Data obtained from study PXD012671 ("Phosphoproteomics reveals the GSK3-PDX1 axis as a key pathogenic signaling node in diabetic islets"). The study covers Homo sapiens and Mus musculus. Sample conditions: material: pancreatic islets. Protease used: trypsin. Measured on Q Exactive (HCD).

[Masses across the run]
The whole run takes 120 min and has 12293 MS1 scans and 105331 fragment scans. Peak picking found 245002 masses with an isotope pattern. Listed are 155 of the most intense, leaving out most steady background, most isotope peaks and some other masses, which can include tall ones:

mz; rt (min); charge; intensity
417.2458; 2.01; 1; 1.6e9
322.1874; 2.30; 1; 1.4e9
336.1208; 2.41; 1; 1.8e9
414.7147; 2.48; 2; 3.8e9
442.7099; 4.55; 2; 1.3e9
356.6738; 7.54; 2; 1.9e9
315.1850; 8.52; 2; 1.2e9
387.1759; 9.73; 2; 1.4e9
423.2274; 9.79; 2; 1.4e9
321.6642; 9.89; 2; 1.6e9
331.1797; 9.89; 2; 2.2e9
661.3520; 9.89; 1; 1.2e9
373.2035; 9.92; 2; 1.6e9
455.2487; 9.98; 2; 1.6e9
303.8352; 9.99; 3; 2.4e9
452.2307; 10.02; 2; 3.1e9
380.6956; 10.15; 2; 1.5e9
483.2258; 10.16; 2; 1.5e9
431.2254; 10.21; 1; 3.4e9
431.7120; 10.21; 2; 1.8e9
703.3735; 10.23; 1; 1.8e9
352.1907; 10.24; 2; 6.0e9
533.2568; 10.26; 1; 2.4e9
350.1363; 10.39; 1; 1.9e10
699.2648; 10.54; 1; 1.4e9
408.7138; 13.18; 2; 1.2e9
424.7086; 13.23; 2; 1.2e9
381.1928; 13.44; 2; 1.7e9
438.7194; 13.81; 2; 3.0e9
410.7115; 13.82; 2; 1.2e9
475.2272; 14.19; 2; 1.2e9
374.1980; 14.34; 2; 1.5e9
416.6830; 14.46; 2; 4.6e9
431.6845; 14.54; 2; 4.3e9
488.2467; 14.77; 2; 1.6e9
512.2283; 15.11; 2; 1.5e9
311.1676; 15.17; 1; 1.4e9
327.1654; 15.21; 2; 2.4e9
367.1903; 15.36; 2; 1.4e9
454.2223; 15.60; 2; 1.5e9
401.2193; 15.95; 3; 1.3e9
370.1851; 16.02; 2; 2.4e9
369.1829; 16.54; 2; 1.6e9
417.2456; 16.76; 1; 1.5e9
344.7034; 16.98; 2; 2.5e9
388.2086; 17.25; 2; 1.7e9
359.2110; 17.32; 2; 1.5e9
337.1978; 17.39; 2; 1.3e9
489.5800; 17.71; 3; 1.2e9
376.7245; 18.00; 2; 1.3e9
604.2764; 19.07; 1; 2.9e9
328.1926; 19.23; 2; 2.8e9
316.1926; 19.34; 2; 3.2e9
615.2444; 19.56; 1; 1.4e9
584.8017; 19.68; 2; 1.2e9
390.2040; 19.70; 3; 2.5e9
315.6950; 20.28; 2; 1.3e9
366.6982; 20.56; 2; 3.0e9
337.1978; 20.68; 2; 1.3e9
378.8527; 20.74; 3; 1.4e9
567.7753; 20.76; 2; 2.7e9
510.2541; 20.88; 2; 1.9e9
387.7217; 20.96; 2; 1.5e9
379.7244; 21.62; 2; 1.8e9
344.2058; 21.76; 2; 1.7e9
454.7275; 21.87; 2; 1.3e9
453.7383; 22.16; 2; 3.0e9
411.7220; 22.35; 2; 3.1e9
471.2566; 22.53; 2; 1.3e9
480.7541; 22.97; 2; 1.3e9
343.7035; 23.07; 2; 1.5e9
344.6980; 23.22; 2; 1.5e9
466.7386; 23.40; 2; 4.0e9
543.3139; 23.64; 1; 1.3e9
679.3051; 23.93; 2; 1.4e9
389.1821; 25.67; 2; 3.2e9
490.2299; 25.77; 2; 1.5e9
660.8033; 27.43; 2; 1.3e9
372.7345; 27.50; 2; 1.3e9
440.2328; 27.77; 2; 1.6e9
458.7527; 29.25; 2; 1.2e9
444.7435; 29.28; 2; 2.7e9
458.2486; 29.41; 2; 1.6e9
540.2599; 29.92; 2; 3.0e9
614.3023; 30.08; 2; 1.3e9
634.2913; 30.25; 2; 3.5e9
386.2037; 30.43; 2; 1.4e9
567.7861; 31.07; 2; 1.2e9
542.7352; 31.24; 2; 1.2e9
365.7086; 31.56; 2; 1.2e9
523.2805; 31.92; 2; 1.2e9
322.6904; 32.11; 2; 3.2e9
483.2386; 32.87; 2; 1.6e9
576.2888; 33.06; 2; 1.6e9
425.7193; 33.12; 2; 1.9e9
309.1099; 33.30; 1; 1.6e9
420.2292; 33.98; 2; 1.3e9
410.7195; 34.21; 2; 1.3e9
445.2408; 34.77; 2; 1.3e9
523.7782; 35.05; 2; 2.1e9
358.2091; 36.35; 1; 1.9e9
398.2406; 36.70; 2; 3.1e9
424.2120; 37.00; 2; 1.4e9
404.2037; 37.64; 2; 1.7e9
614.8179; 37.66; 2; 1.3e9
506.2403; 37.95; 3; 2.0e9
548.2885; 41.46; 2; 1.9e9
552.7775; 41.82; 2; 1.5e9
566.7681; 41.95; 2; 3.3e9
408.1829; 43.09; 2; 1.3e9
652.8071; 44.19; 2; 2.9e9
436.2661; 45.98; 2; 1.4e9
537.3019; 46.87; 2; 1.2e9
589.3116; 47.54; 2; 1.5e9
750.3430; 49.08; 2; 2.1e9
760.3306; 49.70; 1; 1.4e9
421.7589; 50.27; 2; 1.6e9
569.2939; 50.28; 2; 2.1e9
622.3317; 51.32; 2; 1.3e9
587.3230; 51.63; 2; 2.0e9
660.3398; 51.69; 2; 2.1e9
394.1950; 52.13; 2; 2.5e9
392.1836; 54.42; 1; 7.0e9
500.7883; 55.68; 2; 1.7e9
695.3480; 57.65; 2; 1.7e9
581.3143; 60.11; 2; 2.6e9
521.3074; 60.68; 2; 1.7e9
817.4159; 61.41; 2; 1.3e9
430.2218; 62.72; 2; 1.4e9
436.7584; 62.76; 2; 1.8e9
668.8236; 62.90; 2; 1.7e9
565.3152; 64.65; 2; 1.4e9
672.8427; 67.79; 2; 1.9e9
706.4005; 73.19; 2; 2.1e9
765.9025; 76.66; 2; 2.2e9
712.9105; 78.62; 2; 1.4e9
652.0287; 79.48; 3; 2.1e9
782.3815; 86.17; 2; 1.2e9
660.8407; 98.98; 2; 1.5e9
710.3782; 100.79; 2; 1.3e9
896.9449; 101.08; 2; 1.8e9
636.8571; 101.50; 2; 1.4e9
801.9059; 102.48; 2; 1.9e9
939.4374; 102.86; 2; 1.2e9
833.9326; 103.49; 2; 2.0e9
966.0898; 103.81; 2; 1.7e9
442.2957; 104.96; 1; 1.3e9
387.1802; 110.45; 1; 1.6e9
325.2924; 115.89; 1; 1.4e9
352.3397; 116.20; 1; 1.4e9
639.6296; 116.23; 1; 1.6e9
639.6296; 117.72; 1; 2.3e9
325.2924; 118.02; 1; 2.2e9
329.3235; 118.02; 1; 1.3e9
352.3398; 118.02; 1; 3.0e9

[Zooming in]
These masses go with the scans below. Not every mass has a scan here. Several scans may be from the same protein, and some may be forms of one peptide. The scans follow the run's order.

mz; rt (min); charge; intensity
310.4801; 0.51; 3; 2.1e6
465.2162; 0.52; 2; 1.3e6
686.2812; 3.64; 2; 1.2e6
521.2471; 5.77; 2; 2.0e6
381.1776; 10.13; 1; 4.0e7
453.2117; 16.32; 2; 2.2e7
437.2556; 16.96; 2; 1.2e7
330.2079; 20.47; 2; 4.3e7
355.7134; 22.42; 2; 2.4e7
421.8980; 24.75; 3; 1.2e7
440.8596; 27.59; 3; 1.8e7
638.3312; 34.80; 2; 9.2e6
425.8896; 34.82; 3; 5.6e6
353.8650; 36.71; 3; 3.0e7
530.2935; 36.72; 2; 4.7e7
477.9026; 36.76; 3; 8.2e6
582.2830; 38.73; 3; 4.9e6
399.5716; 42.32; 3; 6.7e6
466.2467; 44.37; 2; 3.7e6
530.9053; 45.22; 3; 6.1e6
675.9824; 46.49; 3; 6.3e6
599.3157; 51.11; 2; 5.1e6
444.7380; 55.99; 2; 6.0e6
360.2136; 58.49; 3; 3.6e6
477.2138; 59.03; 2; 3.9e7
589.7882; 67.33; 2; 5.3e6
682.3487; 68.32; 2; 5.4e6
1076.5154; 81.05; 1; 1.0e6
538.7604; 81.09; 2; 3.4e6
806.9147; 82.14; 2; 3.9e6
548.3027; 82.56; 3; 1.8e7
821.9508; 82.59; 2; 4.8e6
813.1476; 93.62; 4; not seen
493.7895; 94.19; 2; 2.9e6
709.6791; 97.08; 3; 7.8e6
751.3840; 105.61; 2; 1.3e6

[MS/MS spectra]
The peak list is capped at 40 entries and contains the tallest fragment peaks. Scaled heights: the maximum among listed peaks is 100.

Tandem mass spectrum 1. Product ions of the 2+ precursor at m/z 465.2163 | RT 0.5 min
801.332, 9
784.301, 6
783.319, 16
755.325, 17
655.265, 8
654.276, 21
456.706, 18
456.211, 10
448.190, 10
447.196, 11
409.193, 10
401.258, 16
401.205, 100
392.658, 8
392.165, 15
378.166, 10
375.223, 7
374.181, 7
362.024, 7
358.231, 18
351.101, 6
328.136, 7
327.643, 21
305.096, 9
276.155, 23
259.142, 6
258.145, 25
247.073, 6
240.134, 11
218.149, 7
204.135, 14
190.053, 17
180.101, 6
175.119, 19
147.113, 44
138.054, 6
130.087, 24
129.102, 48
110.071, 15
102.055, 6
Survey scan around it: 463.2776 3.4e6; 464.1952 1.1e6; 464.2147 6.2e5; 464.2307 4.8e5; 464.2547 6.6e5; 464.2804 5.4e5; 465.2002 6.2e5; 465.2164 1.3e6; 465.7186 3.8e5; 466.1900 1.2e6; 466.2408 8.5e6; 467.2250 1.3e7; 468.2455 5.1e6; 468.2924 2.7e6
Suggested sequence: HRDMNEK
Reliability: fairly high
Fragment assignments:
| m/z | ion |
|---|---|
| 102.055 | immonium E |
| 110.071 | immonium H |
| 129.102 | y1-H2O+ |
| 130.087 | y1-NH3+ |
| 147.113 | y1+ |
| 258.145 | y2-H2O+ |
| 276.155 | y2+ |
| 327.643 | b5++ |
| 392.165 | b6++ |
| 409.193 | b3+ |
| 456.211 | precursor-H2O++ |
| 456.706 | precursor-NH3++ |
| 654.276 | b5+ |
| 755.325 | a6+ |
| 783.319 | b6+ |

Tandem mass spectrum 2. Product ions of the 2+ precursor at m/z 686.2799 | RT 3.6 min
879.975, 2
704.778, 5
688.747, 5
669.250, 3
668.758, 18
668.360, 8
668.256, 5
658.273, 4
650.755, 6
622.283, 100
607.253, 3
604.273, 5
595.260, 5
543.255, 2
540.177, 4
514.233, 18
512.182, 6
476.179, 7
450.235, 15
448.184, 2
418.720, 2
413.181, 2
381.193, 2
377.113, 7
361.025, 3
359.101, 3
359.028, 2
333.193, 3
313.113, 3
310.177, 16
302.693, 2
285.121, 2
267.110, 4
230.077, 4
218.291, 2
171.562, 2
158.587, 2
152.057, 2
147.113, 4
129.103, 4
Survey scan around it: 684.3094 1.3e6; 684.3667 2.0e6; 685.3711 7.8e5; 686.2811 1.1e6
Suggested sequence: no confident match

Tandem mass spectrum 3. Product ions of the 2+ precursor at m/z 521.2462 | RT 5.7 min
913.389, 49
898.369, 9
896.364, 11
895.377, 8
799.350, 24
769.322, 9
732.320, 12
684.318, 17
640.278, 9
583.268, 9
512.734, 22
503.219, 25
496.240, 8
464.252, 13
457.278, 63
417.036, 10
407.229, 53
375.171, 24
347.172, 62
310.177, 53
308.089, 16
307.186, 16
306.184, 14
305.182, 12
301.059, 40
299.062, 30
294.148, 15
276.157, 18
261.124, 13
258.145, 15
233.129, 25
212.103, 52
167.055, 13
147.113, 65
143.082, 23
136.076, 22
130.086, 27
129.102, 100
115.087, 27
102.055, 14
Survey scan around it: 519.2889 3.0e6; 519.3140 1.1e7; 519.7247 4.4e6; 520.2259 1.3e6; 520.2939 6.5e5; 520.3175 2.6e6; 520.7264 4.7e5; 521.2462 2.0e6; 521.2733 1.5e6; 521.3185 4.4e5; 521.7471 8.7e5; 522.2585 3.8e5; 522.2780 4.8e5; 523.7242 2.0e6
Suggested sequence: KNDTSGEYK
Reliability: high
Fragment assignments:
| m/z | ion |
|---|---|
| 102.055 | immonium E |
| 129.102 | y1-H2O+ |
| 130.086 | y1-NH3+ |
| 136.076 | immonium Y |
| 147.113 | y1+ |
| 310.177 | y2+ |
| 496.240 | y4+ |
| 512.734 | precursor-NH3++ |
| 583.268 | y5+ |
| 684.318 | y6+ |
| 732.320 | b7+ |
| 799.350 | y7+ |
| 895.377 | b8+ |
| 896.364 | y8-NH3+ |
| 913.389 | y8+ |

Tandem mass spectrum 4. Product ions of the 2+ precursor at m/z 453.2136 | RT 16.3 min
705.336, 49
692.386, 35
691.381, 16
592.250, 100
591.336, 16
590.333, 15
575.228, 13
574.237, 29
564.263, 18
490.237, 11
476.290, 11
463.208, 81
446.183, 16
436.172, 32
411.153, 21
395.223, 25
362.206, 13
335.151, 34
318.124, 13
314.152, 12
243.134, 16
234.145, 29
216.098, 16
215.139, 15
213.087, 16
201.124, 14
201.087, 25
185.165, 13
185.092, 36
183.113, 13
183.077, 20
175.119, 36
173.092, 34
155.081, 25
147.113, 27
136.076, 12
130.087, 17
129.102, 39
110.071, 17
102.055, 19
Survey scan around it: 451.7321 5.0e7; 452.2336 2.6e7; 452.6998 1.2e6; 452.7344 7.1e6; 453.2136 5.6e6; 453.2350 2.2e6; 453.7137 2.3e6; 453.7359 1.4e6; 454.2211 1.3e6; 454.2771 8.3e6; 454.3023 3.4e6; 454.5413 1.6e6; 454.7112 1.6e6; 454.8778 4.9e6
Suggested sequence: EALEQC(+57.02)R
Reliability: high
Fragment assignments:
| m/z | ion |
|---|---|
| 102.055 | a1+ |
| 173.092 | a2+ |
| 175.119 | y1+ |
| 183.077 | b2-H2O+ |
| 201.087 | b2+ |
| 215.139 | int. LE-CO |
| 243.134 | int. LE |
| 318.124 | y2-NH3+ |
| 335.151 | y2+ |
| 446.183 | y3-NH3+ |
| 463.208 | y3+ |
| 574.237 | y4-H2O+ |
| 575.228 | y4-NH3+ |
| 592.250 | y4+ |
| 705.336 | y5+ |

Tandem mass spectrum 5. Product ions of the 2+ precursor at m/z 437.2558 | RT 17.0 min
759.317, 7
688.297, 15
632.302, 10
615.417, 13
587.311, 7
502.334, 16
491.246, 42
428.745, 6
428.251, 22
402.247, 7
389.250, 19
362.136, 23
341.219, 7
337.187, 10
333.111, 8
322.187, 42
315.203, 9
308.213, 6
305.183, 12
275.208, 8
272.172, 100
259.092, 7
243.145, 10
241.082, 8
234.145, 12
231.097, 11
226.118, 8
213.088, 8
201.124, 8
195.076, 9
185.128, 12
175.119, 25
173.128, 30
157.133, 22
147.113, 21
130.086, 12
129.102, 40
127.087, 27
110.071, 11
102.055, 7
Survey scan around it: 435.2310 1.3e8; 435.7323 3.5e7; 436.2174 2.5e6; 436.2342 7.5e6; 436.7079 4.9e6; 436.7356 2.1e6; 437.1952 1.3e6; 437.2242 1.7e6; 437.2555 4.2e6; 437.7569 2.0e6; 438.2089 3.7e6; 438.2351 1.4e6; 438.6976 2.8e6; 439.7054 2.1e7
Suggested sequence: EELINKK
Reliability: medium
Not ruled out: EEILNKK - very low
The I/L forms fit the peaks equally well.
Fragment assignments, taking the likeliest candidate:
| m/z | ion |
|---|---|
| 102.055 | a1+ |
| 129.102 | y1-H2O+ |
| 130.086 | y1-NH3+ |
| 147.113 | y1+ |
| 231.097 | a2+ |
| 241.082 | b2-H2O+ |
| 259.092 | b2+ |
| 275.208 | y2+ |
| 308.213 | y5++ |
| 341.219 | int. LIN |
| 389.250 | y3+ |
| 428.251 | precursor-H2O++ |
| 428.745 | precursor-NH3++ |
| 502.334 | y4+ |
| 615.417 | y5+ |

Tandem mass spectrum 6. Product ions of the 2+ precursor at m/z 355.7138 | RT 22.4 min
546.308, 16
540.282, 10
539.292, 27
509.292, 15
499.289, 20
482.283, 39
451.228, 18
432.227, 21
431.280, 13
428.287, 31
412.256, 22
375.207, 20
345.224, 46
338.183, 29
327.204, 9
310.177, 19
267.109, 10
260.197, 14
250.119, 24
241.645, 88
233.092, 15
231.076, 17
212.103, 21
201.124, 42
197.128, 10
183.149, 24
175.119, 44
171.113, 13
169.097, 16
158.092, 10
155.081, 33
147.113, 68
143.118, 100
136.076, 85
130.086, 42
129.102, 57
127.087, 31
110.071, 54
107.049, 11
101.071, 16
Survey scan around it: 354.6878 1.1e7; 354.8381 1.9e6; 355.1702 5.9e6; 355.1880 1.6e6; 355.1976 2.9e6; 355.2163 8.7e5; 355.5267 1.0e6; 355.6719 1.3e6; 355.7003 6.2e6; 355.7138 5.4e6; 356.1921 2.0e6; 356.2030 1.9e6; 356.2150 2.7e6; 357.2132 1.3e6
Suggested sequence: GPQPALK
Reliability: fairly high
Fragment assignments:
| m/z | ion |
|---|---|
| 101.071 | immonium Q |
| 127.087 | a2+ |
| 129.102 | y1-H2O+ |
| 130.086 | y1-NH3+ |
| 147.113 | y1+ |
| 155.081 | b2+ |
| 260.197 | y2+ |
| 327.204 | y6++ |
| 428.287 | y4+ |
| 451.228 | b5+ |
| 546.308 | b6-H2O+ |

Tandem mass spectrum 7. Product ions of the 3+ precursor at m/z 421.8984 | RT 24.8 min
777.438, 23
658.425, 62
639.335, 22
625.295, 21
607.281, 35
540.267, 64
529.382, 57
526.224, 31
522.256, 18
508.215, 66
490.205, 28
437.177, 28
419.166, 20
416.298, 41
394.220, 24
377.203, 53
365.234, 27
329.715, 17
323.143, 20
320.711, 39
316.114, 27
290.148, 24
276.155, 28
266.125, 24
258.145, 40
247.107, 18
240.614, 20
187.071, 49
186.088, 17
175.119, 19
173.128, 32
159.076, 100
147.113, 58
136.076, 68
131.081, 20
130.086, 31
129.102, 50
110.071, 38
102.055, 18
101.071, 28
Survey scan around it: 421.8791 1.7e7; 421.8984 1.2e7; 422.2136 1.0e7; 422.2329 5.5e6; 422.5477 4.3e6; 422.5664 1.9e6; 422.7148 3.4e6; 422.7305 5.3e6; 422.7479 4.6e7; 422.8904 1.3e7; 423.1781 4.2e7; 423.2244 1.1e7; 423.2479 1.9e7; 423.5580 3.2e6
Suggested sequence: TGQSLATLHAHK
Reliability: fairly high
Fragment assignments:
| m/z | ion |
|---|---|
| 101.071 | immonium Q |
| 110.071 | immonium H |
| 129.102 | y1-H2O+ |
| 130.086 | y1-NH3+ |
| 131.081 | a2+ |
| 147.113 | y1+ |
| 159.076 | b2+ |
| 540.267 | b6-H2O+ |
| 777.438 | y7+ |

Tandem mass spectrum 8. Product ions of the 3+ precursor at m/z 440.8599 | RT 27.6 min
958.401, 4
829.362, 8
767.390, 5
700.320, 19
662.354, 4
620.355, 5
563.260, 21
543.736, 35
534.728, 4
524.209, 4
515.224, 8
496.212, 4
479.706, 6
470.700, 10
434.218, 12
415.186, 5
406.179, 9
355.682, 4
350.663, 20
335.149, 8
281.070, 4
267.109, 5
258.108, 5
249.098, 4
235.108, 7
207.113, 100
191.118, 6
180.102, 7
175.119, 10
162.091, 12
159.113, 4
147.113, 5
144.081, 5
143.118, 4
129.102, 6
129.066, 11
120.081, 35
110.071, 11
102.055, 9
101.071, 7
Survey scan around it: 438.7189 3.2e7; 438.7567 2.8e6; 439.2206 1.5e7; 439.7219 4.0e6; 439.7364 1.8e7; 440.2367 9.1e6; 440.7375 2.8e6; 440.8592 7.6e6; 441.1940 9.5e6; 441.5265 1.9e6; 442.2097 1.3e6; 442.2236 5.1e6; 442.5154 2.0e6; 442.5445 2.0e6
Suggested sequence: SFGAEEHEVC(+57.02)R
Reliability: high
Fragment assignments:
| m/z | ion |
|---|---|
| 101.071 | int. GA-CO |
| 102.055 | immonium E |
| 110.071 | immonium H |
| 120.081 | immonium F |
| 129.066 | int. GA |
| 175.119 | y1+ |
| 207.113 | a2+ |
| 235.108 | b2+ |
| 249.098 | int. EH-H2O |
| 258.108 | int. GAE |
| 267.109 | int. EH |
| 335.149 | y2+ |
| 350.663 | y5++ |
| 406.179 | y6-H2O++ |
| 415.186 | y6++ |
| 434.218 | y3+ |
| 470.700 | y7-H2O++ |
| 479.706 | y7++ |
| 515.224 | y8++ |
| 534.728 | y9-H2O++ |
| 543.736 | y9++ |
| 563.260 | y4+ |
| 700.320 | y5+ |
| 829.362 | y6+ |
| 958.401 | y7+ |

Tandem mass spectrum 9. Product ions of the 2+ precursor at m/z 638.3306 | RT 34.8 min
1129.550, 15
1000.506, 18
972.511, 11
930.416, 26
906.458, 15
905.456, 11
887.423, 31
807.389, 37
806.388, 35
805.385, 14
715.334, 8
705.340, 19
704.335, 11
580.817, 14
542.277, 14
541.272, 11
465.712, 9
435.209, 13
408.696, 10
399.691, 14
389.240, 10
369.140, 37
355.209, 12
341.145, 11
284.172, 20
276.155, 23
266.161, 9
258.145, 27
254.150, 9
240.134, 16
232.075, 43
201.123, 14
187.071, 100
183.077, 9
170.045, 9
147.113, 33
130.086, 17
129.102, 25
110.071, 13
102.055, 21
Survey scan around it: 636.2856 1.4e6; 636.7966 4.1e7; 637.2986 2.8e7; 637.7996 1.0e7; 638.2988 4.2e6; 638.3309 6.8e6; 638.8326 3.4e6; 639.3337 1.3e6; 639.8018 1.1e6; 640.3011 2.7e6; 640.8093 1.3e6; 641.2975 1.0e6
Suggested sequence: DRDSQITAIEK
Reliability: high
Fragment assignments:
| m/z | ion |
|---|---|
| 102.055 | immonium E |
| 129.102 | y1-H2O+ |
| 130.086 | y1-NH3+ |
| 147.113 | y1+ |
| 258.145 | y2-H2O+ |
| 276.155 | y2+ |
| 389.240 | y3+ |
| 399.691 | b7-H2O++ |
| 408.696 | b7++ |
| 435.209 | b8-H2O++ |
| 580.817 | y10++ |
| 715.334 | b6+ |
| 887.423 | b8+ |
| 972.511 | a9+ |
| 1000.506 | b9+ |
| 1129.550 | b10+ |

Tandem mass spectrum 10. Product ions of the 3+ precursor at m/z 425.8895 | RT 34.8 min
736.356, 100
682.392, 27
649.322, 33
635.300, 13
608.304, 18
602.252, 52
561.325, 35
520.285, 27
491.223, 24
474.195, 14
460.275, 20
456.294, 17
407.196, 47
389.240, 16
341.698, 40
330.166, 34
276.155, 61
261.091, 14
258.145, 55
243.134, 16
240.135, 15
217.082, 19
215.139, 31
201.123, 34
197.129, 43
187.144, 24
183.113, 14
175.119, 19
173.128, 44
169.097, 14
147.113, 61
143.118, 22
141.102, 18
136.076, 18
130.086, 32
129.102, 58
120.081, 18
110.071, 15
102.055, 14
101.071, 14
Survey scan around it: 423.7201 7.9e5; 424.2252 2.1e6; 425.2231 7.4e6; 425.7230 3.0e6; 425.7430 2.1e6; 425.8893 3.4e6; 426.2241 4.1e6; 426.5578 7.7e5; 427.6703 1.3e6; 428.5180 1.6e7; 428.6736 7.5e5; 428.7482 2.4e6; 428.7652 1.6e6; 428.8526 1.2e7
The same neutral mass as scan 9, in a different charge state and at about the same time. The peaks in common include scan 9's y1+, y2+ and y3+.
Suggested sequence: DRDSQITAIEK
Reliability: high
Fragment assignments:
| m/z | ion |
|---|---|
| 101.071 | immonium Q |
| 102.055 | immonium E |
| 129.102 | y1-H2O+ |
| 130.086 | y1-NH3+ |
| 147.113 | y1+ |
| 258.145 | y2-H2O+ |
| 276.155 | y2+ |
| 389.240 | y3+ |
| 460.275 | y4+ |
| 474.195 | b4+ |
| 561.325 | y5+ |
| 602.252 | b5+ |

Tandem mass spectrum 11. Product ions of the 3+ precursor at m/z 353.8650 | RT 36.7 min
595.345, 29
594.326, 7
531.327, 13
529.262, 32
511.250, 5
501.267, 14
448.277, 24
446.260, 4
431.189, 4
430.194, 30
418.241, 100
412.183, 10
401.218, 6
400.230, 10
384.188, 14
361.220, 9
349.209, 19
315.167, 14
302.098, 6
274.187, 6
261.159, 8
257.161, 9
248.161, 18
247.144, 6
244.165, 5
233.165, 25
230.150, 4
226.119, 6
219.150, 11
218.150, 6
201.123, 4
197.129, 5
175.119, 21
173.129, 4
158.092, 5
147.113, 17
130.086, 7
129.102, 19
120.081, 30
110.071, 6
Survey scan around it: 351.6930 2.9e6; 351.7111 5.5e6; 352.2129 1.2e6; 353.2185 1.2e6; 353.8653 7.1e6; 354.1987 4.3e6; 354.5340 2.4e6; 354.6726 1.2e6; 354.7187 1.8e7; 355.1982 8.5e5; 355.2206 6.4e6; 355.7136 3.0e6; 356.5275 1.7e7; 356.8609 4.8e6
Suggested sequence: KGEDVLGSVR
Reliability: high
Fragment assignments:
| m/z | ion |
|---|---|
| 158.092 | y1-NH3+ |
| 175.119 | y1+ |
| 257.161 | y2-NH3+ |
| 274.187 | y2+ |
| 302.098 | int. GED |
| 315.167 | b3+ |
| 361.220 | y3+ |
| 400.230 | y4-H2O+ |
| 401.218 | y4-NH3+ |
| 412.183 | b4-H2O+ |
| 418.241 | y4+ |
| 430.194 | b4+ |
| 501.267 | a5+ |
| 511.250 | b5-H2O+ |
| 529.262 | b5+ |
| 531.327 | y5+ |

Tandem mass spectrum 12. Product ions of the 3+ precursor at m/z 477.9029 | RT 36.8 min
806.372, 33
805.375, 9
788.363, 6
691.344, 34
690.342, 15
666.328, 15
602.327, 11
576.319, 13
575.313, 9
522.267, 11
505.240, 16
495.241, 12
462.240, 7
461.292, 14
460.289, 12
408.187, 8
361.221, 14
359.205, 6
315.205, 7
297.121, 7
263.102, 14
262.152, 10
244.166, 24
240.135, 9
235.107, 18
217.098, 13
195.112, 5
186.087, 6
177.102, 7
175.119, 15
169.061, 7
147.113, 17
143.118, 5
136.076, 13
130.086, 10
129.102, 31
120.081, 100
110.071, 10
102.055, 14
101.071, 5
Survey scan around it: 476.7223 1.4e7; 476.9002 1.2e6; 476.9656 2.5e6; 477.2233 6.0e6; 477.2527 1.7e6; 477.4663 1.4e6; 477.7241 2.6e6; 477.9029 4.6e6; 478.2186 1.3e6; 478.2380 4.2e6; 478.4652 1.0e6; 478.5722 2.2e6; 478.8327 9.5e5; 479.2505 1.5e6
Suggested sequence: EGQKPPEGFM(+15.99)APK
Reliability: high
Fragment assignments:
| m/z | ion |
|---|---|
| 101.071 | immonium Q |
| 102.055 | a1+ |
| 120.081 | immonium F |
| 129.102 | y1-H2O+ |
| 130.086 | y1-NH3+ |
| 147.113 | y1+ |
| 169.061 | b2-H2O+ |
| 186.087 | int. GQ |
| 195.112 | int. PP |
| 244.166 | y2+ |
| 297.121 | b3-H2O+ |
| 315.205 | y3+ |
| 462.240 | y4+ |
| 495.241 | y9++ |
| 522.267 | b5-H2O+ |
| 602.327 | y6-CH4SO+ |
| 666.328 | y6+ |
| 806.372 | b8-NH3+ |
Probably mixed in: FDDDVVSR/2 at m/z 476.72, with y1+ 175.119, y2+ 262.152, b2+ 263.102, y3+ 361.221, y4+ 460.289, y5+ 575.313, y6+ 690.342

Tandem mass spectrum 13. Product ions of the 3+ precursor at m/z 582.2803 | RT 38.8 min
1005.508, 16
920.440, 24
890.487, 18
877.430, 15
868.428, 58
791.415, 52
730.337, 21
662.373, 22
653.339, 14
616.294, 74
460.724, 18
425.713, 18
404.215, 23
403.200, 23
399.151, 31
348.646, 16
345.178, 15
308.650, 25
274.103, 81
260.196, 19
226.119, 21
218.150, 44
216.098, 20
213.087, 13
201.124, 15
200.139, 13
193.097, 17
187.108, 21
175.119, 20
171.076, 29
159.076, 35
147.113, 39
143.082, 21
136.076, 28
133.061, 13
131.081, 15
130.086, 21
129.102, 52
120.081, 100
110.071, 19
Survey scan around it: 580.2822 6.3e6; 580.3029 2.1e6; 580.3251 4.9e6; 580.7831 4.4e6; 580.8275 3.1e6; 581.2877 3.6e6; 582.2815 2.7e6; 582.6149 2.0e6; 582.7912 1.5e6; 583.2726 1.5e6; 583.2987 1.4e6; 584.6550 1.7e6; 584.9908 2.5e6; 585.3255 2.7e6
Suggested sequence: (+57.02)-GTVRPANDFNPDADAK
Reliability: very low
Fragment assignments:
| m/z | ion |
|---|---|
| 120.081 | immonium F |
| 129.102 | y1-H2O+ |
| 130.086 | y1-NH3+ |
| 147.113 | y1+ |
| 200.139 | y2-H2O+ |
| 201.124 | y2-NH3+ |
| 213.087 | int. PD |
| 216.098 | b2+ |
| 218.150 | y2+ |
| 308.650 | y6++ |
| 399.151 | int. PDAD |
| 404.215 | y4+ |
| 425.713 | b8-H2O++ |
| 616.294 | y6+ |
| 730.337 | y7+ |
| 868.428 | b8+ |

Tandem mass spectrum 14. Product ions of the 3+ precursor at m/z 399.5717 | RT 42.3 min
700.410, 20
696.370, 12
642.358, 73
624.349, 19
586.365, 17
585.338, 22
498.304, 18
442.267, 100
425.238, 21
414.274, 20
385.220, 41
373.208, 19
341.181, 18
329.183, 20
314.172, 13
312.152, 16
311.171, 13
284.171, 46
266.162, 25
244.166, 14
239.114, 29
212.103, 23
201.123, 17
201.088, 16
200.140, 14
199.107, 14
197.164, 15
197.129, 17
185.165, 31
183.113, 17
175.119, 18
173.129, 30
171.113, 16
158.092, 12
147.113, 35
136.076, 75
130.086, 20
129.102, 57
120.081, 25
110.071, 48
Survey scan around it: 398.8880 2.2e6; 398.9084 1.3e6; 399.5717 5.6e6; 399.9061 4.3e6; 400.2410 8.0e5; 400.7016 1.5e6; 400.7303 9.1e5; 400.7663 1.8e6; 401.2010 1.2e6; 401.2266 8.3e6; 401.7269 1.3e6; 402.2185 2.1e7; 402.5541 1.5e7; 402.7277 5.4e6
Suggested sequence: KAELIGSLTHK
Reliability: high
Fragment assignments:
| m/z | ion |
|---|---|
| 110.071 | immonium H |
| 129.102 | y1-H2O+ |
| 130.086 | y1-NH3+ |
| 147.113 | y1+ |
| 171.113 | int. IG |
| 173.129 | int. SL-CO |
| 183.113 | b2-NH3+ |
| 200.140 | b2+ |
| 201.088 | int. AE |
| 201.123 | int. SL |
| 239.114 | int. TH |
| 266.162 | y2-H2O+ |
| 284.171 | y2+ |
| 311.171 | b3-H2O+ |
| 312.152 | b3-NH3+ |
| 314.172 | int. AEL |
| 329.183 | b3+ |
| 385.220 | y3+ |
| 414.274 | a4+ |
| 425.238 | b4-NH3+ |
| 442.267 | b4+ |
| 498.304 | y4+ |
| 585.338 | y5+ |
| 624.349 | y6-H2O+ |
| 642.358 | y6+ |

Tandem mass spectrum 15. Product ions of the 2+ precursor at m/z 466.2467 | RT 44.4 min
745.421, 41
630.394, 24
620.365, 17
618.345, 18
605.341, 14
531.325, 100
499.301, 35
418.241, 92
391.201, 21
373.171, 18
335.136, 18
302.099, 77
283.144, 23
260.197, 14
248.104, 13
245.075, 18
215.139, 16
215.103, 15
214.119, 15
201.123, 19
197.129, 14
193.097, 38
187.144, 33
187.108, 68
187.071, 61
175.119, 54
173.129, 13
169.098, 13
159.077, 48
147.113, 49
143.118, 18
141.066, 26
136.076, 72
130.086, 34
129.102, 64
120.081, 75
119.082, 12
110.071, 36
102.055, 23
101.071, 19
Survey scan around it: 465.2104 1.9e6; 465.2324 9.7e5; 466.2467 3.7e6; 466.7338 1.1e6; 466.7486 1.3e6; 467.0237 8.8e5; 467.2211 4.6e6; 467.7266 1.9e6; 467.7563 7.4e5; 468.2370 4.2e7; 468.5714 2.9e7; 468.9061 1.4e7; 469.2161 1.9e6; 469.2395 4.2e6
Relative to scan 11, this peptide measures about 128.09 Da lighter. The peaks in common include that scan's y1+, y4+ and y5+. Moved by the same mass: scan 11's b3+ to 187.071 (b2+ here), b4+ to 302.099 (b3+ here).
Suggested sequence: GEDVLGSVR
Reliability: high
Fragment assignments:
| m/z | ion |
|---|---|
| 102.055 | immonium E |
| 159.077 | a2+ |
| 175.119 | y1+ |
| 187.071 | b2+ |
| 302.099 | b3+ |
| 418.241 | y4+ |
| 531.325 | y5+ |
| 630.394 | y6+ |
| 745.421 | y7+ |

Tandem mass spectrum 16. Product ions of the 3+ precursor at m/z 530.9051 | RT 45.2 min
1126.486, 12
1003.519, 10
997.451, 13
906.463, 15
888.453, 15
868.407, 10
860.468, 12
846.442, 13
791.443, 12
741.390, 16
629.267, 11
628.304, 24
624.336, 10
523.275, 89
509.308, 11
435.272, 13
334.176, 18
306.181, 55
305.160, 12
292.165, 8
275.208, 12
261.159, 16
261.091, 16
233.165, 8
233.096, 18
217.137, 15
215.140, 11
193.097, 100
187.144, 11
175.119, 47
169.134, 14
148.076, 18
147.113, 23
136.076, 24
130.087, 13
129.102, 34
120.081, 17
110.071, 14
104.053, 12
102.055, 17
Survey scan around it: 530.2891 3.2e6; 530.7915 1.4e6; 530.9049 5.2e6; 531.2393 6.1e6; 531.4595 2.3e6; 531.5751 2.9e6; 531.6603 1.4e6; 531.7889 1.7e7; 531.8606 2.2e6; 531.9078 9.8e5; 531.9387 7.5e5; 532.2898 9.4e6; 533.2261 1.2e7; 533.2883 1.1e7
Suggested sequence: (+57.02)-YLMEEDEDAYKK
Reliability: medium
Fragment assignments:
| m/z | ion |
|---|---|
| 102.055 | immonium E |
| 104.053 | immonium M |
| 129.102 | y1-H2O+ |
| 130.087 | y1-NH3+ |
| 136.076 | immonium Y |
| 147.113 | y1+ |
| 193.097 | a1+ |
| 275.208 | y2+ |
| 306.181 | a2+ |
| 334.176 | b2+ |
| 509.308 | y4+ |
| 624.336 | y5+ |
| 629.267 | y10++ |
| 868.407 | y7+ |
| 997.451 | y8+ |
| 1126.486 | y9+ |

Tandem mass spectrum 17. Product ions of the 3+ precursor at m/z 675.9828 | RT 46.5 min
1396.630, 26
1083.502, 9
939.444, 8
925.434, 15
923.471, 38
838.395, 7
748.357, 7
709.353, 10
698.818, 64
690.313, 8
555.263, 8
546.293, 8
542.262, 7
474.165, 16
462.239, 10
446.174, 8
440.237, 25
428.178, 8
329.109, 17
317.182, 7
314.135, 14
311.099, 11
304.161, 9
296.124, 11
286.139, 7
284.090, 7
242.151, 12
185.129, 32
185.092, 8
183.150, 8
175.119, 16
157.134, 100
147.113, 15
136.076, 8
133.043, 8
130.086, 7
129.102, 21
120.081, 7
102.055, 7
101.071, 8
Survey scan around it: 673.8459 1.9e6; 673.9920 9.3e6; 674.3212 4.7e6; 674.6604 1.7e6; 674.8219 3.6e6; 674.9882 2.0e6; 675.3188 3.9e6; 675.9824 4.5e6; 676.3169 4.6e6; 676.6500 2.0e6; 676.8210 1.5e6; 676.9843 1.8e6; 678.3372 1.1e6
Suggested sequence: AIGDSSVPSEC(+57.02)PGTLDHQR
Reliability: high
Fragment assignments:
| m/z | ion |
|---|---|
| 101.071 | immonium Q |
| 102.055 | immonium E |
| 133.043 | immonium C(cam) |
| 157.134 | a2+ |
| 175.119 | y1+ |
| 185.092 | int. PS |
| 185.129 | b2+ |
| 242.151 | b3+ |
| 286.139 | int. IGD |
| 296.124 | int. PSE-H2O |
| 314.135 | int. PSE |
| 440.237 | y3+ |
| 462.239 | y8++ |
| 474.165 | int. PSEC(+57.02) |
| 555.263 | y4+ |
| 698.818 | y12++ |
| 709.353 | b8-H2O+ |
| 748.357 | y13++ |
| 923.471 | y8+ |
| 925.434 | b10-H2O+ |
| 1083.502 | y9+ |
| 1396.630 | y12+ |

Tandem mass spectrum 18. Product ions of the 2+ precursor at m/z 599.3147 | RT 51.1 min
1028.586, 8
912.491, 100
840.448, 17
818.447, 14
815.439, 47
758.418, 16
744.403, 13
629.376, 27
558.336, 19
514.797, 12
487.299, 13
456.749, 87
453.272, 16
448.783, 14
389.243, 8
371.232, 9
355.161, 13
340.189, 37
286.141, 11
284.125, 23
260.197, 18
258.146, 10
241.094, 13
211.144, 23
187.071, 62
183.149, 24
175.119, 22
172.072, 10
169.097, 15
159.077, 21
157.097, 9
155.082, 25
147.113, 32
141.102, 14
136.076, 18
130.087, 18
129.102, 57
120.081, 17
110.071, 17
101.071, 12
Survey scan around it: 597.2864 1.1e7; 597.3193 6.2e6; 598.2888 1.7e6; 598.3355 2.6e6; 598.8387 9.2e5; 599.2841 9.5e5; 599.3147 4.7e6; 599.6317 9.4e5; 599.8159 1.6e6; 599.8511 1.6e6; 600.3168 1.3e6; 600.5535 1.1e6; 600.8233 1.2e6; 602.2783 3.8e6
Suggested sequence: DAVPGEAALQAR
Reliability: high
Fragment assignments:
| m/z | ion |
|---|---|
| 101.071 | immonium Q |
| 155.082 | int. PG |
| 159.077 | a2+ |
| 175.119 | y1+ |
| 187.071 | b2+ |
| 258.146 | a3+ |
| 284.125 | int. PGE |
| 286.141 | b3+ |
| 355.161 | int. PGEA |
| 456.749 | y9++ |
| 487.299 | y4+ |
| 558.336 | y5+ |
| 629.376 | y6+ |
| 758.418 | y7+ |
| 815.439 | y8+ |
| 912.491 | y9+ |

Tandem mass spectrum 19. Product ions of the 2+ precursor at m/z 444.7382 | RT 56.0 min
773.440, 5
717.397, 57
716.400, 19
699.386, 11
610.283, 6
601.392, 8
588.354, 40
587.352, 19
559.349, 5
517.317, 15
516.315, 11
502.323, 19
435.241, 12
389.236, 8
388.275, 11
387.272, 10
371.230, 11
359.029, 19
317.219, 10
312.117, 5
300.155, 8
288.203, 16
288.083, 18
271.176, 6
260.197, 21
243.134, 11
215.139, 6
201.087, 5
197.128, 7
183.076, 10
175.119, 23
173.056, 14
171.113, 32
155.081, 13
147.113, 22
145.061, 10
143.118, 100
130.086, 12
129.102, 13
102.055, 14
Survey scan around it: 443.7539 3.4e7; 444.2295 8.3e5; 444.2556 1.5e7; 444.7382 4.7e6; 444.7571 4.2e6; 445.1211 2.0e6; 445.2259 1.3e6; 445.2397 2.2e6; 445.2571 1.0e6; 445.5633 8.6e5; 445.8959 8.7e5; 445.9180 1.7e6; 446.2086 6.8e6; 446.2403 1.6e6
Suggested sequence: EAEGLLEK
Reliability: fairly high
Not ruled out: EAEGLELK - very low
The order of two neighbouring residues is in doubt.
Fragment assignments, taking the likeliest candidate:
| m/z | ion |
|---|---|
| 102.055 | a1+ |
| 129.102 | y1-H2O+ |
| 130.086 | y1-NH3+ |
| 147.113 | y1+ |
| 183.076 | b2-H2O+ |
| 201.087 | b2+ |
| 312.117 | b3-H2O+ |
| 371.230 | y3-H2O+ |
| 389.236 | y3+ |
| 502.323 | y4+ |
| 559.349 | y5+ |

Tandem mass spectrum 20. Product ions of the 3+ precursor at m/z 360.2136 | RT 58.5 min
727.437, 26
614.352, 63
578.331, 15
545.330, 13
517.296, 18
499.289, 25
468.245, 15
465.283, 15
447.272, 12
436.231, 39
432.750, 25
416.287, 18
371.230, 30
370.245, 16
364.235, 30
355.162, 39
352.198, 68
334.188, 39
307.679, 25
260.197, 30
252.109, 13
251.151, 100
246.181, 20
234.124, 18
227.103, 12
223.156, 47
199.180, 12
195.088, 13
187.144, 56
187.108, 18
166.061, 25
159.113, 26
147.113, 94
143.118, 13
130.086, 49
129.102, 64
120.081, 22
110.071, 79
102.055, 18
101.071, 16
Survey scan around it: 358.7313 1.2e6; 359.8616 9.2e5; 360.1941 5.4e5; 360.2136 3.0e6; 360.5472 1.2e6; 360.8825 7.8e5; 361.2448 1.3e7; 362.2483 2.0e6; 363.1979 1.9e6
Suggested sequence: TIHLPEQLK
Reliability: high
Fragment assignments:
| m/z | ion |
|---|---|
| 101.071 | immonium Q |
| 102.055 | immonium E |
| 110.071 | immonium H |
| 129.102 | y1-H2O+ |
| 130.086 | y1-NH3+ |
| 147.113 | y1+ |
| 187.144 | a2+ |
| 223.156 | int. IH-CO |
| 227.103 | int. PE |
| 251.151 | int. IH |
| 260.197 | y2+ |
| 307.679 | y5++ |
| 334.188 | b3-H2O+ |
| 352.198 | b3+ |
| 355.162 | int. PEQ |
| 364.235 | int. IHL |
| 370.245 | y3-H2O+ |
| 371.230 | y3-NH3+ |
| 432.750 | y7++ |
| 447.272 | b4-H2O+ |
| 465.283 | b4+ |
| 468.245 | int. LPEQ |
| 499.289 | y4-H2O+ |
| 517.296 | y4+ |
| 614.352 | y5+ |
| 727.437 | y6+ |

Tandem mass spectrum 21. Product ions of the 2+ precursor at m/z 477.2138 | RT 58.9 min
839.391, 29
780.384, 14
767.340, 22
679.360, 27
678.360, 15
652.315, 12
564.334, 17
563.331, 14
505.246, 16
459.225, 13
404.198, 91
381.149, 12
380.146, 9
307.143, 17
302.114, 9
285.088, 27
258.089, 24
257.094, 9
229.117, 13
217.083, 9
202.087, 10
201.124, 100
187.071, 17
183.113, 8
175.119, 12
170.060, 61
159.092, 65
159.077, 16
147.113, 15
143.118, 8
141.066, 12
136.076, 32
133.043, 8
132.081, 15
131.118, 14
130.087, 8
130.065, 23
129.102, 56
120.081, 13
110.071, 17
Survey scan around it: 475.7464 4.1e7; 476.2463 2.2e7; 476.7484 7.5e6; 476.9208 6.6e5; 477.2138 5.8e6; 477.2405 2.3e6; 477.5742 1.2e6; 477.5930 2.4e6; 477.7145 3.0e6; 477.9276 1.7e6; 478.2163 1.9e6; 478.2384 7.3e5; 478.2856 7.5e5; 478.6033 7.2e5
Suggested sequence: WDFTPC(+57.02)K
Reliability: high
Fragment assignments:
| m/z | ion |
|---|---|
| 120.081 | immonium F |
| 129.102 | y1-H2O+ |
| 130.087 | y1-NH3+ |
| 133.043 | immonium C(cam) |
| 147.113 | y1+ |
| 159.092 | immonium W |
| 302.114 | b2+ |
| 307.143 | y2+ |
| 404.198 | y3+ |
| 505.246 | y4+ |
| 652.315 | y5+ |
| 767.340 | y6+ |

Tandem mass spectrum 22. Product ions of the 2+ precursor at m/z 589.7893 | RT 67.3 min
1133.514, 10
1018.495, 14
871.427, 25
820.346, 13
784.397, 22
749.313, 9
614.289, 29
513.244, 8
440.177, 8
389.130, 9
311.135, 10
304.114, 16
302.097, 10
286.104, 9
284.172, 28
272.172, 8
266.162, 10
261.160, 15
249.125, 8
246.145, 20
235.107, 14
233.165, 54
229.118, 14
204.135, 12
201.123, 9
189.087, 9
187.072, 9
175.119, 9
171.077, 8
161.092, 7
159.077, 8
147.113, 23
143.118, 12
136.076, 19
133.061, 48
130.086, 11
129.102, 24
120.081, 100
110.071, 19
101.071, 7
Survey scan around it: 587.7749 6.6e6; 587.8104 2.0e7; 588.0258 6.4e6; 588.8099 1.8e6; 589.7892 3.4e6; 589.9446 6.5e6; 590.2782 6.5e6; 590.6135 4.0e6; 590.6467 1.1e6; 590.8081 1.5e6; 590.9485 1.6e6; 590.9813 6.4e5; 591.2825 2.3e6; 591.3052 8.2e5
Suggested sequence: unidentified

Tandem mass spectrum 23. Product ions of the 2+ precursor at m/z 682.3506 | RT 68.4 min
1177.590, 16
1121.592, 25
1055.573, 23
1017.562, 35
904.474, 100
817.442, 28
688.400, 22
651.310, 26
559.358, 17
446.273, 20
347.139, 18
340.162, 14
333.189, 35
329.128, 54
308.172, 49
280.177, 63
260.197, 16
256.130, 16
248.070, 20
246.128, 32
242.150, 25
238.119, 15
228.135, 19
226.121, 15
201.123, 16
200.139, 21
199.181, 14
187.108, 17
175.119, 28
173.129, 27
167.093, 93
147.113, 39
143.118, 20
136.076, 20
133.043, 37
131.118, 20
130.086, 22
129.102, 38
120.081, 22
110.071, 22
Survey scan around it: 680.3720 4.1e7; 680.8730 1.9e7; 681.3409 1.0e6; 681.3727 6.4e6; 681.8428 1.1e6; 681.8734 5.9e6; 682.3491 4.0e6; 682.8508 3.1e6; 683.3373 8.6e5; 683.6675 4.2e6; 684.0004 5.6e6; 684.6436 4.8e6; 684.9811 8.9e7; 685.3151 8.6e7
Suggested sequence: VSC(+57.02)LSEELIASR
Reliability: high
Fragment assignments:
| m/z | ion |
|---|---|
| 133.043 | immonium C(cam) |
| 175.119 | y1+ |
| 187.108 | b2+ |
| 329.128 | b3-H2O+ |
| 333.189 | y3+ |
| 347.139 | b3+ |
| 446.273 | y4+ |
| 559.358 | y5+ |
| 688.400 | y6+ |
| 817.442 | y7+ |
| 904.474 | y8+ |
| 1017.562 | y9+ |
| 1177.590 | y10+ |

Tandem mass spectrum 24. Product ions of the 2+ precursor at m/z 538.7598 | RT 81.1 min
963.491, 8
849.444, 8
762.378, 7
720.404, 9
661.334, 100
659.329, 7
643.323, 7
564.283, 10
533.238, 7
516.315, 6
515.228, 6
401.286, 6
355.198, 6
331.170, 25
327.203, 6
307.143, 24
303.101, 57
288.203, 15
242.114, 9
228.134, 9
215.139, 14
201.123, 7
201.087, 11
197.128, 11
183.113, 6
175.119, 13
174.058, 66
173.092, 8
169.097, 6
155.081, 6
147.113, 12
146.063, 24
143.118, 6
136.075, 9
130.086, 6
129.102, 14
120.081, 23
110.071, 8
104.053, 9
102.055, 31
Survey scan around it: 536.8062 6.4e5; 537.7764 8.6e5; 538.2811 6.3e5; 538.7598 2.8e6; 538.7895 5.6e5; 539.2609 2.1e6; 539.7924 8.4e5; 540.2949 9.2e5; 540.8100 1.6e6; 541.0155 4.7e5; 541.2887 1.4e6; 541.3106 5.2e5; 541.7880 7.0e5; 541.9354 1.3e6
Suggested sequence: (+42.01)-MEIPGSLC(+57.02)K
Reliability: high
Fragment assignments:
| m/z | ion |
|---|---|
| 102.055 | immonium E |
| 104.053 | immonium M |
| 129.102 | y1-H2O+ |
| 130.086 | y1-NH3+ |
| 146.063 | a1+ |
| 147.113 | y1+ |
| 155.081 | int. PG |
| 174.058 | b1+ |
| 183.113 | int. SL-H2O |
| 201.123 | int. SL |
| 242.114 | int. PGS |
| 303.101 | b2+ |
| 307.143 | y2+ |
| 331.170 | y6++ |
| 355.198 | int. IPGS |
| 515.228 | int. PGSLC(+57.02) |
| 564.283 | y5+ |
| 643.323 | y6-H2O+ |
| 661.334 | y6+ |
Probably mixed in: INEGFDLLR/2 at m/z 538.79, with y1+ 175.119, b2+ 228.134, y2+ 288.203, y3+ 401.286, y4+ 516.315, y6+ 720.404, y7+ 849.444, y8+ 963.491

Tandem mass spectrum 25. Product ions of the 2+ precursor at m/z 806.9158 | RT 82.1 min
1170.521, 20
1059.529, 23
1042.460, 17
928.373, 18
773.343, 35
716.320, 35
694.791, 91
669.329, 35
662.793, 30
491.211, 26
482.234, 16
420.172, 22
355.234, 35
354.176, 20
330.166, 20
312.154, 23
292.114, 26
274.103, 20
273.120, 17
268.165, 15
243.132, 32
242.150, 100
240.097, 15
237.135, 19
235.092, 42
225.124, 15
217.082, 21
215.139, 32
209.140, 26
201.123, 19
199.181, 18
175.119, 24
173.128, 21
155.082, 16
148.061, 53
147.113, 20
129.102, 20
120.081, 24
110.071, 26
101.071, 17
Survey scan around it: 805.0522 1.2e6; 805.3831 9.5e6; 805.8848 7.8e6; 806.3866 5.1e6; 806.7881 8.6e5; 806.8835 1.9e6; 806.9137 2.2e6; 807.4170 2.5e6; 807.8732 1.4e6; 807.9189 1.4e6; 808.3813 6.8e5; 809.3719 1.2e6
Suggested sequence: LQLATLEAGPGAAGAGSE
Reliability: high
Fragment assignments:
| m/z | ion |
|---|---|
| 101.071 | immonium Q |
| 148.061 | y1+ |
| 217.082 | y2-H2O+ |
| 225.124 | b2-NH3+ |
| 235.092 | y2+ |
| 242.150 | b2+ |
| 273.120 | int. GAGS |
| 274.103 | y3-H2O+ |
| 292.114 | y3+ |
| 354.176 | int. PGAAG |
| 355.234 | b3+ |
| 420.172 | y5+ |
| 491.211 | y6+ |
| 716.320 | y9+ |
| 773.343 | y10+ |

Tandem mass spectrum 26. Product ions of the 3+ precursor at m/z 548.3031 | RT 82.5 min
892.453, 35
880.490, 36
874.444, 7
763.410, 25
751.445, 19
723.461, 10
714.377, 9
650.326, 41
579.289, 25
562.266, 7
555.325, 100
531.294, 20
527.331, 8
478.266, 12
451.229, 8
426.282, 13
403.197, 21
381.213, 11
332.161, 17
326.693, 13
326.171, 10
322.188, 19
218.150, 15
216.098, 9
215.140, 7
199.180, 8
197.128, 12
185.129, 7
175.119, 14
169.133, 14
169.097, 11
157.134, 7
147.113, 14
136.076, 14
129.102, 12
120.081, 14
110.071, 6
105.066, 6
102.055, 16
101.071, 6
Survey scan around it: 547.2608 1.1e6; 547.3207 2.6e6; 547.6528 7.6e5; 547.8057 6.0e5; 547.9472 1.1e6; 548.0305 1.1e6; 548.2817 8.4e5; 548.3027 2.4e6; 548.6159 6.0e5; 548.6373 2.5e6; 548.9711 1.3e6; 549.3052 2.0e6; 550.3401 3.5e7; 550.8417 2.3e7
Suggested sequence: RVVAEPVELAQEFR
Reliability: high
Fragment assignments:
| m/z | ion |
|---|---|
| 101.071 | immonium Q |
| 102.055 | immonium E |
| 120.081 | b2-NH3++ |
| 157.134 | int. LA-CO |
| 169.133 | int. PV-CO |
| 175.119 | y1+ |
| 185.129 | int. LA |
| 197.128 | int. PV |
| 322.188 | y2+ |
| 326.171 | int. EPV |
| 326.693 | b6++ |
| 426.282 | b4+ |
| 451.229 | y3+ |
| 527.331 | a5+ |
| 555.325 | b5+ |
| 562.266 | y4-NH3+ |
| 579.289 | y4+ |
| 650.326 | y5+ |
| 751.445 | b7+ |
| 763.410 | y6+ |
| 874.444 | y7-H2O+ |
| 880.490 | b8+ |
| 892.453 | y7+ |

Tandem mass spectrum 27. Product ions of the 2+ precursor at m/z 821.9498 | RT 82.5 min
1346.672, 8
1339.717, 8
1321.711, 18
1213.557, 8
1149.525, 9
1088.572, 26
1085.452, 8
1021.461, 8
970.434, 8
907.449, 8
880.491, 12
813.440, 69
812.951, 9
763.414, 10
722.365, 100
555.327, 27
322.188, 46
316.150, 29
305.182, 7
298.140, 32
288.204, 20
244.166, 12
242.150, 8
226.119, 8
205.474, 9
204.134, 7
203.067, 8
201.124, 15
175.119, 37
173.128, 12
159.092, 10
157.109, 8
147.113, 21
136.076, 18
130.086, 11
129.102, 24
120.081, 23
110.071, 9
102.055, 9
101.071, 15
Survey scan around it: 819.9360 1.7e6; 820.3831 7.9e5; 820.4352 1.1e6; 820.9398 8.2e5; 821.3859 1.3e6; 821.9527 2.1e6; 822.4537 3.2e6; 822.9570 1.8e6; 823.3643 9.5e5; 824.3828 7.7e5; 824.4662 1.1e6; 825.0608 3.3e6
Same neutral mass as scan 26, in a different charge state and at about the same time. Shared peaks include scan 26's b5+, b8+, y1+, y2+ and y6+.
Suggested sequence: RVVAEPVELAQEFR
Reliability: fairly high
Fragment assignments:
| m/z | ion |
|---|---|
| 101.071 | immonium Q |
| 102.055 | immonium E |
| 120.081 | immonium F |
| 157.109 | y1-H2O+ |
| 175.119 | y1+ |
| 298.140 | int. AEP |
| 322.188 | y2+ |
| 555.327 | b5+ |
| 763.414 | y6+ |
| 812.951 | precursor-H2O++ |
| 813.440 | precursor-NH3++ |
| 880.491 | b8+ |
| 1088.572 | y9+ |
| 1321.711 | b12+ |

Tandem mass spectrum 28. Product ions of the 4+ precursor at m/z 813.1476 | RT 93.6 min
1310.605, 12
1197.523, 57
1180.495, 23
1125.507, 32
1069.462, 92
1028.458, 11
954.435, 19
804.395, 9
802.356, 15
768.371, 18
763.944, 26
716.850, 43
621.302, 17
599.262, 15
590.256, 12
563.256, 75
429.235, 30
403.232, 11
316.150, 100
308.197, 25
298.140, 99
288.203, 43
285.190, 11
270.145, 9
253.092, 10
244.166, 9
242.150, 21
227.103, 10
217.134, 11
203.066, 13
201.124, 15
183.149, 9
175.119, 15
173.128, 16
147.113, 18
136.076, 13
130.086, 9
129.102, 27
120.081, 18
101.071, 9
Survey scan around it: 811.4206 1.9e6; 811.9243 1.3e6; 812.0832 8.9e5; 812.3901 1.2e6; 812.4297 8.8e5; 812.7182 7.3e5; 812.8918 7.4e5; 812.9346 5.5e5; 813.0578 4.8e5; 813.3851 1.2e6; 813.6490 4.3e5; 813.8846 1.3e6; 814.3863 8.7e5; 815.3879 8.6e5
Suggested sequence: VGGVSPEEHPAPEVSTPFPPLPPEPEGGGEEK
Reliability: low
Fragment assignments:
| m/z | ion |
|---|---|
| 120.081 | immonium F |
| 129.102 | a2+ |
| 130.086 | y1-NH3+ |
| 147.113 | y1+ |
| 298.140 | int. APE |
| 308.197 | int. PPL |
| 563.256 | y11++ |
| 590.256 | int. PEEHP |
| 716.850 | y14++ |
| 802.356 | y8+ |
| 1028.458 | y10+ |
| 1125.507 | y11+ |
Probably mixed in: DSLLQDGEFSMDLR/2 at m/z 813.38, with y1+ 175.119, b2+ 203.066, y2+ 288.203, b3+ 316.150, y3+ 403.232, b4+ 429.235, y5+ 621.302, y6+ 768.371, y8+ 954.435, y9+ 1069.462, y10+ 1197.523, y11+ 1310.605

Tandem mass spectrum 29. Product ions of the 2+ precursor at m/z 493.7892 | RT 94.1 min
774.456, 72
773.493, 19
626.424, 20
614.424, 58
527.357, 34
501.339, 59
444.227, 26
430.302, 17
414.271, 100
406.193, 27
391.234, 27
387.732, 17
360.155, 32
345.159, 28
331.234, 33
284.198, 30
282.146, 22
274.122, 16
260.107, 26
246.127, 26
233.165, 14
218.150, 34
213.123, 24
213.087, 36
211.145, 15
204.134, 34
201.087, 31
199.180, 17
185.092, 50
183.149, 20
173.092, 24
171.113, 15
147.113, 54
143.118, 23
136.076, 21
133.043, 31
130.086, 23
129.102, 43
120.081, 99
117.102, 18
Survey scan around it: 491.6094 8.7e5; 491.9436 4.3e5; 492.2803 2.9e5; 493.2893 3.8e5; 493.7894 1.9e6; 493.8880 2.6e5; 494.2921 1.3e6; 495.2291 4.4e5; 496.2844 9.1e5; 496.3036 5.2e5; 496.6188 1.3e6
Suggested sequence: (+42.01)-AVC(+57.02)IAVIAK
Reliability: high
Fragment assignments:
| m/z | ion |
|---|---|
| 129.102 | y1-H2O+ |
| 130.086 | y1-NH3+ |
| 133.043 | immonium C(cam) |
| 147.113 | y1+ |
| 213.123 | b2+ |
| 218.150 | y2+ |
| 284.198 | int. IAV |
| 331.234 | y3+ |
| 345.159 | a3+ |
| 387.732 | y7++ |
| 430.302 | y4+ |
| 444.227 | int. VC(+57.02)IA |
| 501.339 | y5+ |
| 614.424 | y6+ |
| 774.456 | y7+ |

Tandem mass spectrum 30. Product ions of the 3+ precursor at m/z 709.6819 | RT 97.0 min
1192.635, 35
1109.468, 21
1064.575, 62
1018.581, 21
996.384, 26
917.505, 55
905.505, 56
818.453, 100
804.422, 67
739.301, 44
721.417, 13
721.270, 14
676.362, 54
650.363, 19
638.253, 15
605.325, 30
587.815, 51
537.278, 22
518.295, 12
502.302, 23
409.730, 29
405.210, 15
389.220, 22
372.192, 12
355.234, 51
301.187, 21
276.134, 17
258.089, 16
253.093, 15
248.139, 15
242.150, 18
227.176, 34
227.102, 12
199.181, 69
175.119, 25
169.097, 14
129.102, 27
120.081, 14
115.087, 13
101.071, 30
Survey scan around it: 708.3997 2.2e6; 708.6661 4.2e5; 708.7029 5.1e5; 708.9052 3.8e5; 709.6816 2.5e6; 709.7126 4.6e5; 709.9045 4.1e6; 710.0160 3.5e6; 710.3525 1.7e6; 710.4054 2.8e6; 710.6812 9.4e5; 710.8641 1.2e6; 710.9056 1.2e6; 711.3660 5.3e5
Suggested sequence: DHAQGETPC(+57.02)LLSPALFQSR
Reliability: high
Fragment assignments:
| m/z | ion |
|---|---|
| 101.071 | immonium Q |
| 120.081 | immonium F |
| 175.119 | y1+ |
| 253.093 | b2+ |
| 389.220 | int. LFQ |
| 409.730 | y7++ |
| 537.278 | y4+ |
| 638.253 | b6+ |
| 650.363 | y5+ |
| 739.301 | b7+ |
| 818.453 | y7+ |
| 996.384 | b9+ |
| 1109.468 | b10+ |

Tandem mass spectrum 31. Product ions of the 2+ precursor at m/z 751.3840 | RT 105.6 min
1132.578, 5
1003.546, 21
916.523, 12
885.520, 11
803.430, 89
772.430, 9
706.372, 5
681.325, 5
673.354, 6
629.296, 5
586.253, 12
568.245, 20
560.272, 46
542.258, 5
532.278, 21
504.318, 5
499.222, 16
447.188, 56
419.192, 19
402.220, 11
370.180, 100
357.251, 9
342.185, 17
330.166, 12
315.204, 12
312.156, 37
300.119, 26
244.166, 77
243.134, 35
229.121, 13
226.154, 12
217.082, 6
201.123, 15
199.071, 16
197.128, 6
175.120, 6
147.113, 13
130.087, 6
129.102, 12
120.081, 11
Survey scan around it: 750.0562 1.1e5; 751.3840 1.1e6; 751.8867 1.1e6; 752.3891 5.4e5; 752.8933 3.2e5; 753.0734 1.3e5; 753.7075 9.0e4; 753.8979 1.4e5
Suggested sequence: C(+39.99)LLESLPSDFIPK
Reliability: medium
Fragment assignments:
| m/z | ion |
|---|---|
| 120.081 | immonium F |
| 129.102 | y1-H2O+ |
| 130.087 | y1-NH3+ |
| 147.113 | y1+ |
| 199.071 | int. ES-H2O |
| 201.123 | int. SL |
| 217.082 | int. ES |
| 226.154 | y2-H2O+ |
| 243.134 | int. LE |
| 244.166 | y2+ |
| 300.119 | int. PSD |
| 312.156 | int. LES-H2O |
| 330.166 | int. LES |
| 342.185 | a3+ |
| 357.251 | y3+ |
| 370.180 | b3+ |
| 402.220 | y7++ |
| 447.188 | int. PSDF |
| 499.222 | b4+ |
| 504.318 | y4+ |
| 560.272 | int. PSDFI |
| 568.245 | b5-H2O+ |
| 586.253 | b5+ |
| 681.325 | b6-H2O+ |
| 706.372 | y6+ |
| 803.430 | y7+ |
| 916.523 | y8+ |
| 1003.546 | y9+ |

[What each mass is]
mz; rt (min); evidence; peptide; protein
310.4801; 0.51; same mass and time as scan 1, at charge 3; HRDMNEK; PAF1
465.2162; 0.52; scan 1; HRDMNEK; PAF1
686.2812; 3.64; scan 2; unknown; -
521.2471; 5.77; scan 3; KNDTSGEYK; ANXA6
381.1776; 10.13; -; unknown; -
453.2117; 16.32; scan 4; EALEQC(+57.02)R; TAP2
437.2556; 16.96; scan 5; EELINKK (I or L uncertain); RAD50 (or a close relative)
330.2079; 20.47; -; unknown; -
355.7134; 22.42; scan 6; GPQPALK; SSH3
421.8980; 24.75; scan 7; TGQSLATLHAHK; WDR33
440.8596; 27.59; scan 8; SFGAEEHEVC(+57.02)R; TAP2
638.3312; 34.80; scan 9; DRDSQITAIEK; PAF1
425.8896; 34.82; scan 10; DRDSQITAIEK; PAF1
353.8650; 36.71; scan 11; KGEDVLGSVR; MARS1
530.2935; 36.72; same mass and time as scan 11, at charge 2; KGEDVLGSVR; MARS1
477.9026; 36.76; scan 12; EGQKPPEGFM(+15.99)APK; PAPSS1
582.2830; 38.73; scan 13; (+57.02)-GTVRPANDFNPDADAK (only a guess); ANXA6, if the peptide is right
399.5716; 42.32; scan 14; KAELIGSLTHK; SHROOM3
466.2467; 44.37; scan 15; GEDVLGSVR; MARS1
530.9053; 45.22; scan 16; (+57.02)-YLMEEDEDAYKK (uncertain); RPL5, if the peptide is right
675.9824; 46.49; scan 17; AIGDSSVPSEC(+57.02)PGTLDHQR; SHROOM3
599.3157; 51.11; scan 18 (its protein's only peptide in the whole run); DAVPGEAALQAR; JSRP1 (rests on one peptide)
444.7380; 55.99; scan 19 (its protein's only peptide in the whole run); EAEGLLEK; SHC3 (rests on one peptide)
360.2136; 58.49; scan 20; TIHLPEQLK; TEX10
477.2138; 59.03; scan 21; WDFTPC(+57.02)K; ATP6V1A
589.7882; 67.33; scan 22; unknown; -
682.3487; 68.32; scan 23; VSC(+57.02)LSEELIASR; SCYL3
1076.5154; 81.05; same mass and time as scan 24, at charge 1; (+42.01)-MEIPGSLC(+57.02)K; PAPSS1
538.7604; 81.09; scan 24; (+42.01)-MEIPGSLC(+57.02)K; PAPSS1
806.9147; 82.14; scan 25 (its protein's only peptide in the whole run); LQLATLEAGPGAAGAGSE; TMEM238 (rests on one peptide)
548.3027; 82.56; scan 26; RVVAEPVELAQEFR; NDUFS3
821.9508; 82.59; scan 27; RVVAEPVELAQEFR; NDUFS3
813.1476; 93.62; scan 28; VGGVSPEEHPAPEVSTPFPPLPPEPEGGGEEK (uncertain); SSH3, if the peptide is right
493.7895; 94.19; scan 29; (+42.01)-AVC(+57.02)IAVIAK; TRAPPC2L
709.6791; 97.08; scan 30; DHAQGETPC(+57.02)LLSPALFQSR; SCYL3
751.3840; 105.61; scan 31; C(+39.99)LLESLPSDFIPK (uncertain); SHROOM3, if the peptide is right

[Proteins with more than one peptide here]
- Scans 1, 9 and 10: 2 peptides of RNA polymerase II-associated factor 1 homolog (PAF1, Q8N7H5). These scans cover residues 171-181 and 353-359 of its 531 residues.
- Scans 4 and 8: 2 peptides of Antigen peptide transporter 2 (TAP2, Q03519). These scans cover residues 344-354 and 357-363 of its 686 residues.
- Scans 11 and 15: 2 peptides of Methionine--tRNA ligase, cytoplasmic (MARS1, P56192). These scans cover residues 109-118 of its 900 residues.
- Scans 12 and 24: 2 peptides of Bifunctional 3'-phosphoadenosine 5'-phosphosulfate synthase 1 (PAPSS1, O43252). These scans cover residues 1-9 and 597-609 of its 624 residues.
- Scans 14 and 17: 2 peptides of Protein Shroom3 (SHROOM3, Q8TF72). These scans cover residues 1306-1324 and 1783-1793 of its 1996 residues. Scan 31 may belong here too.
- Scans 23 and 30: 2 peptides of Protein-associating with the carboxyl-terminal domain of ezrin (SCYL3, Q8IZE3). These scans cover residues 278-289 and 319-337 of its 742 residues.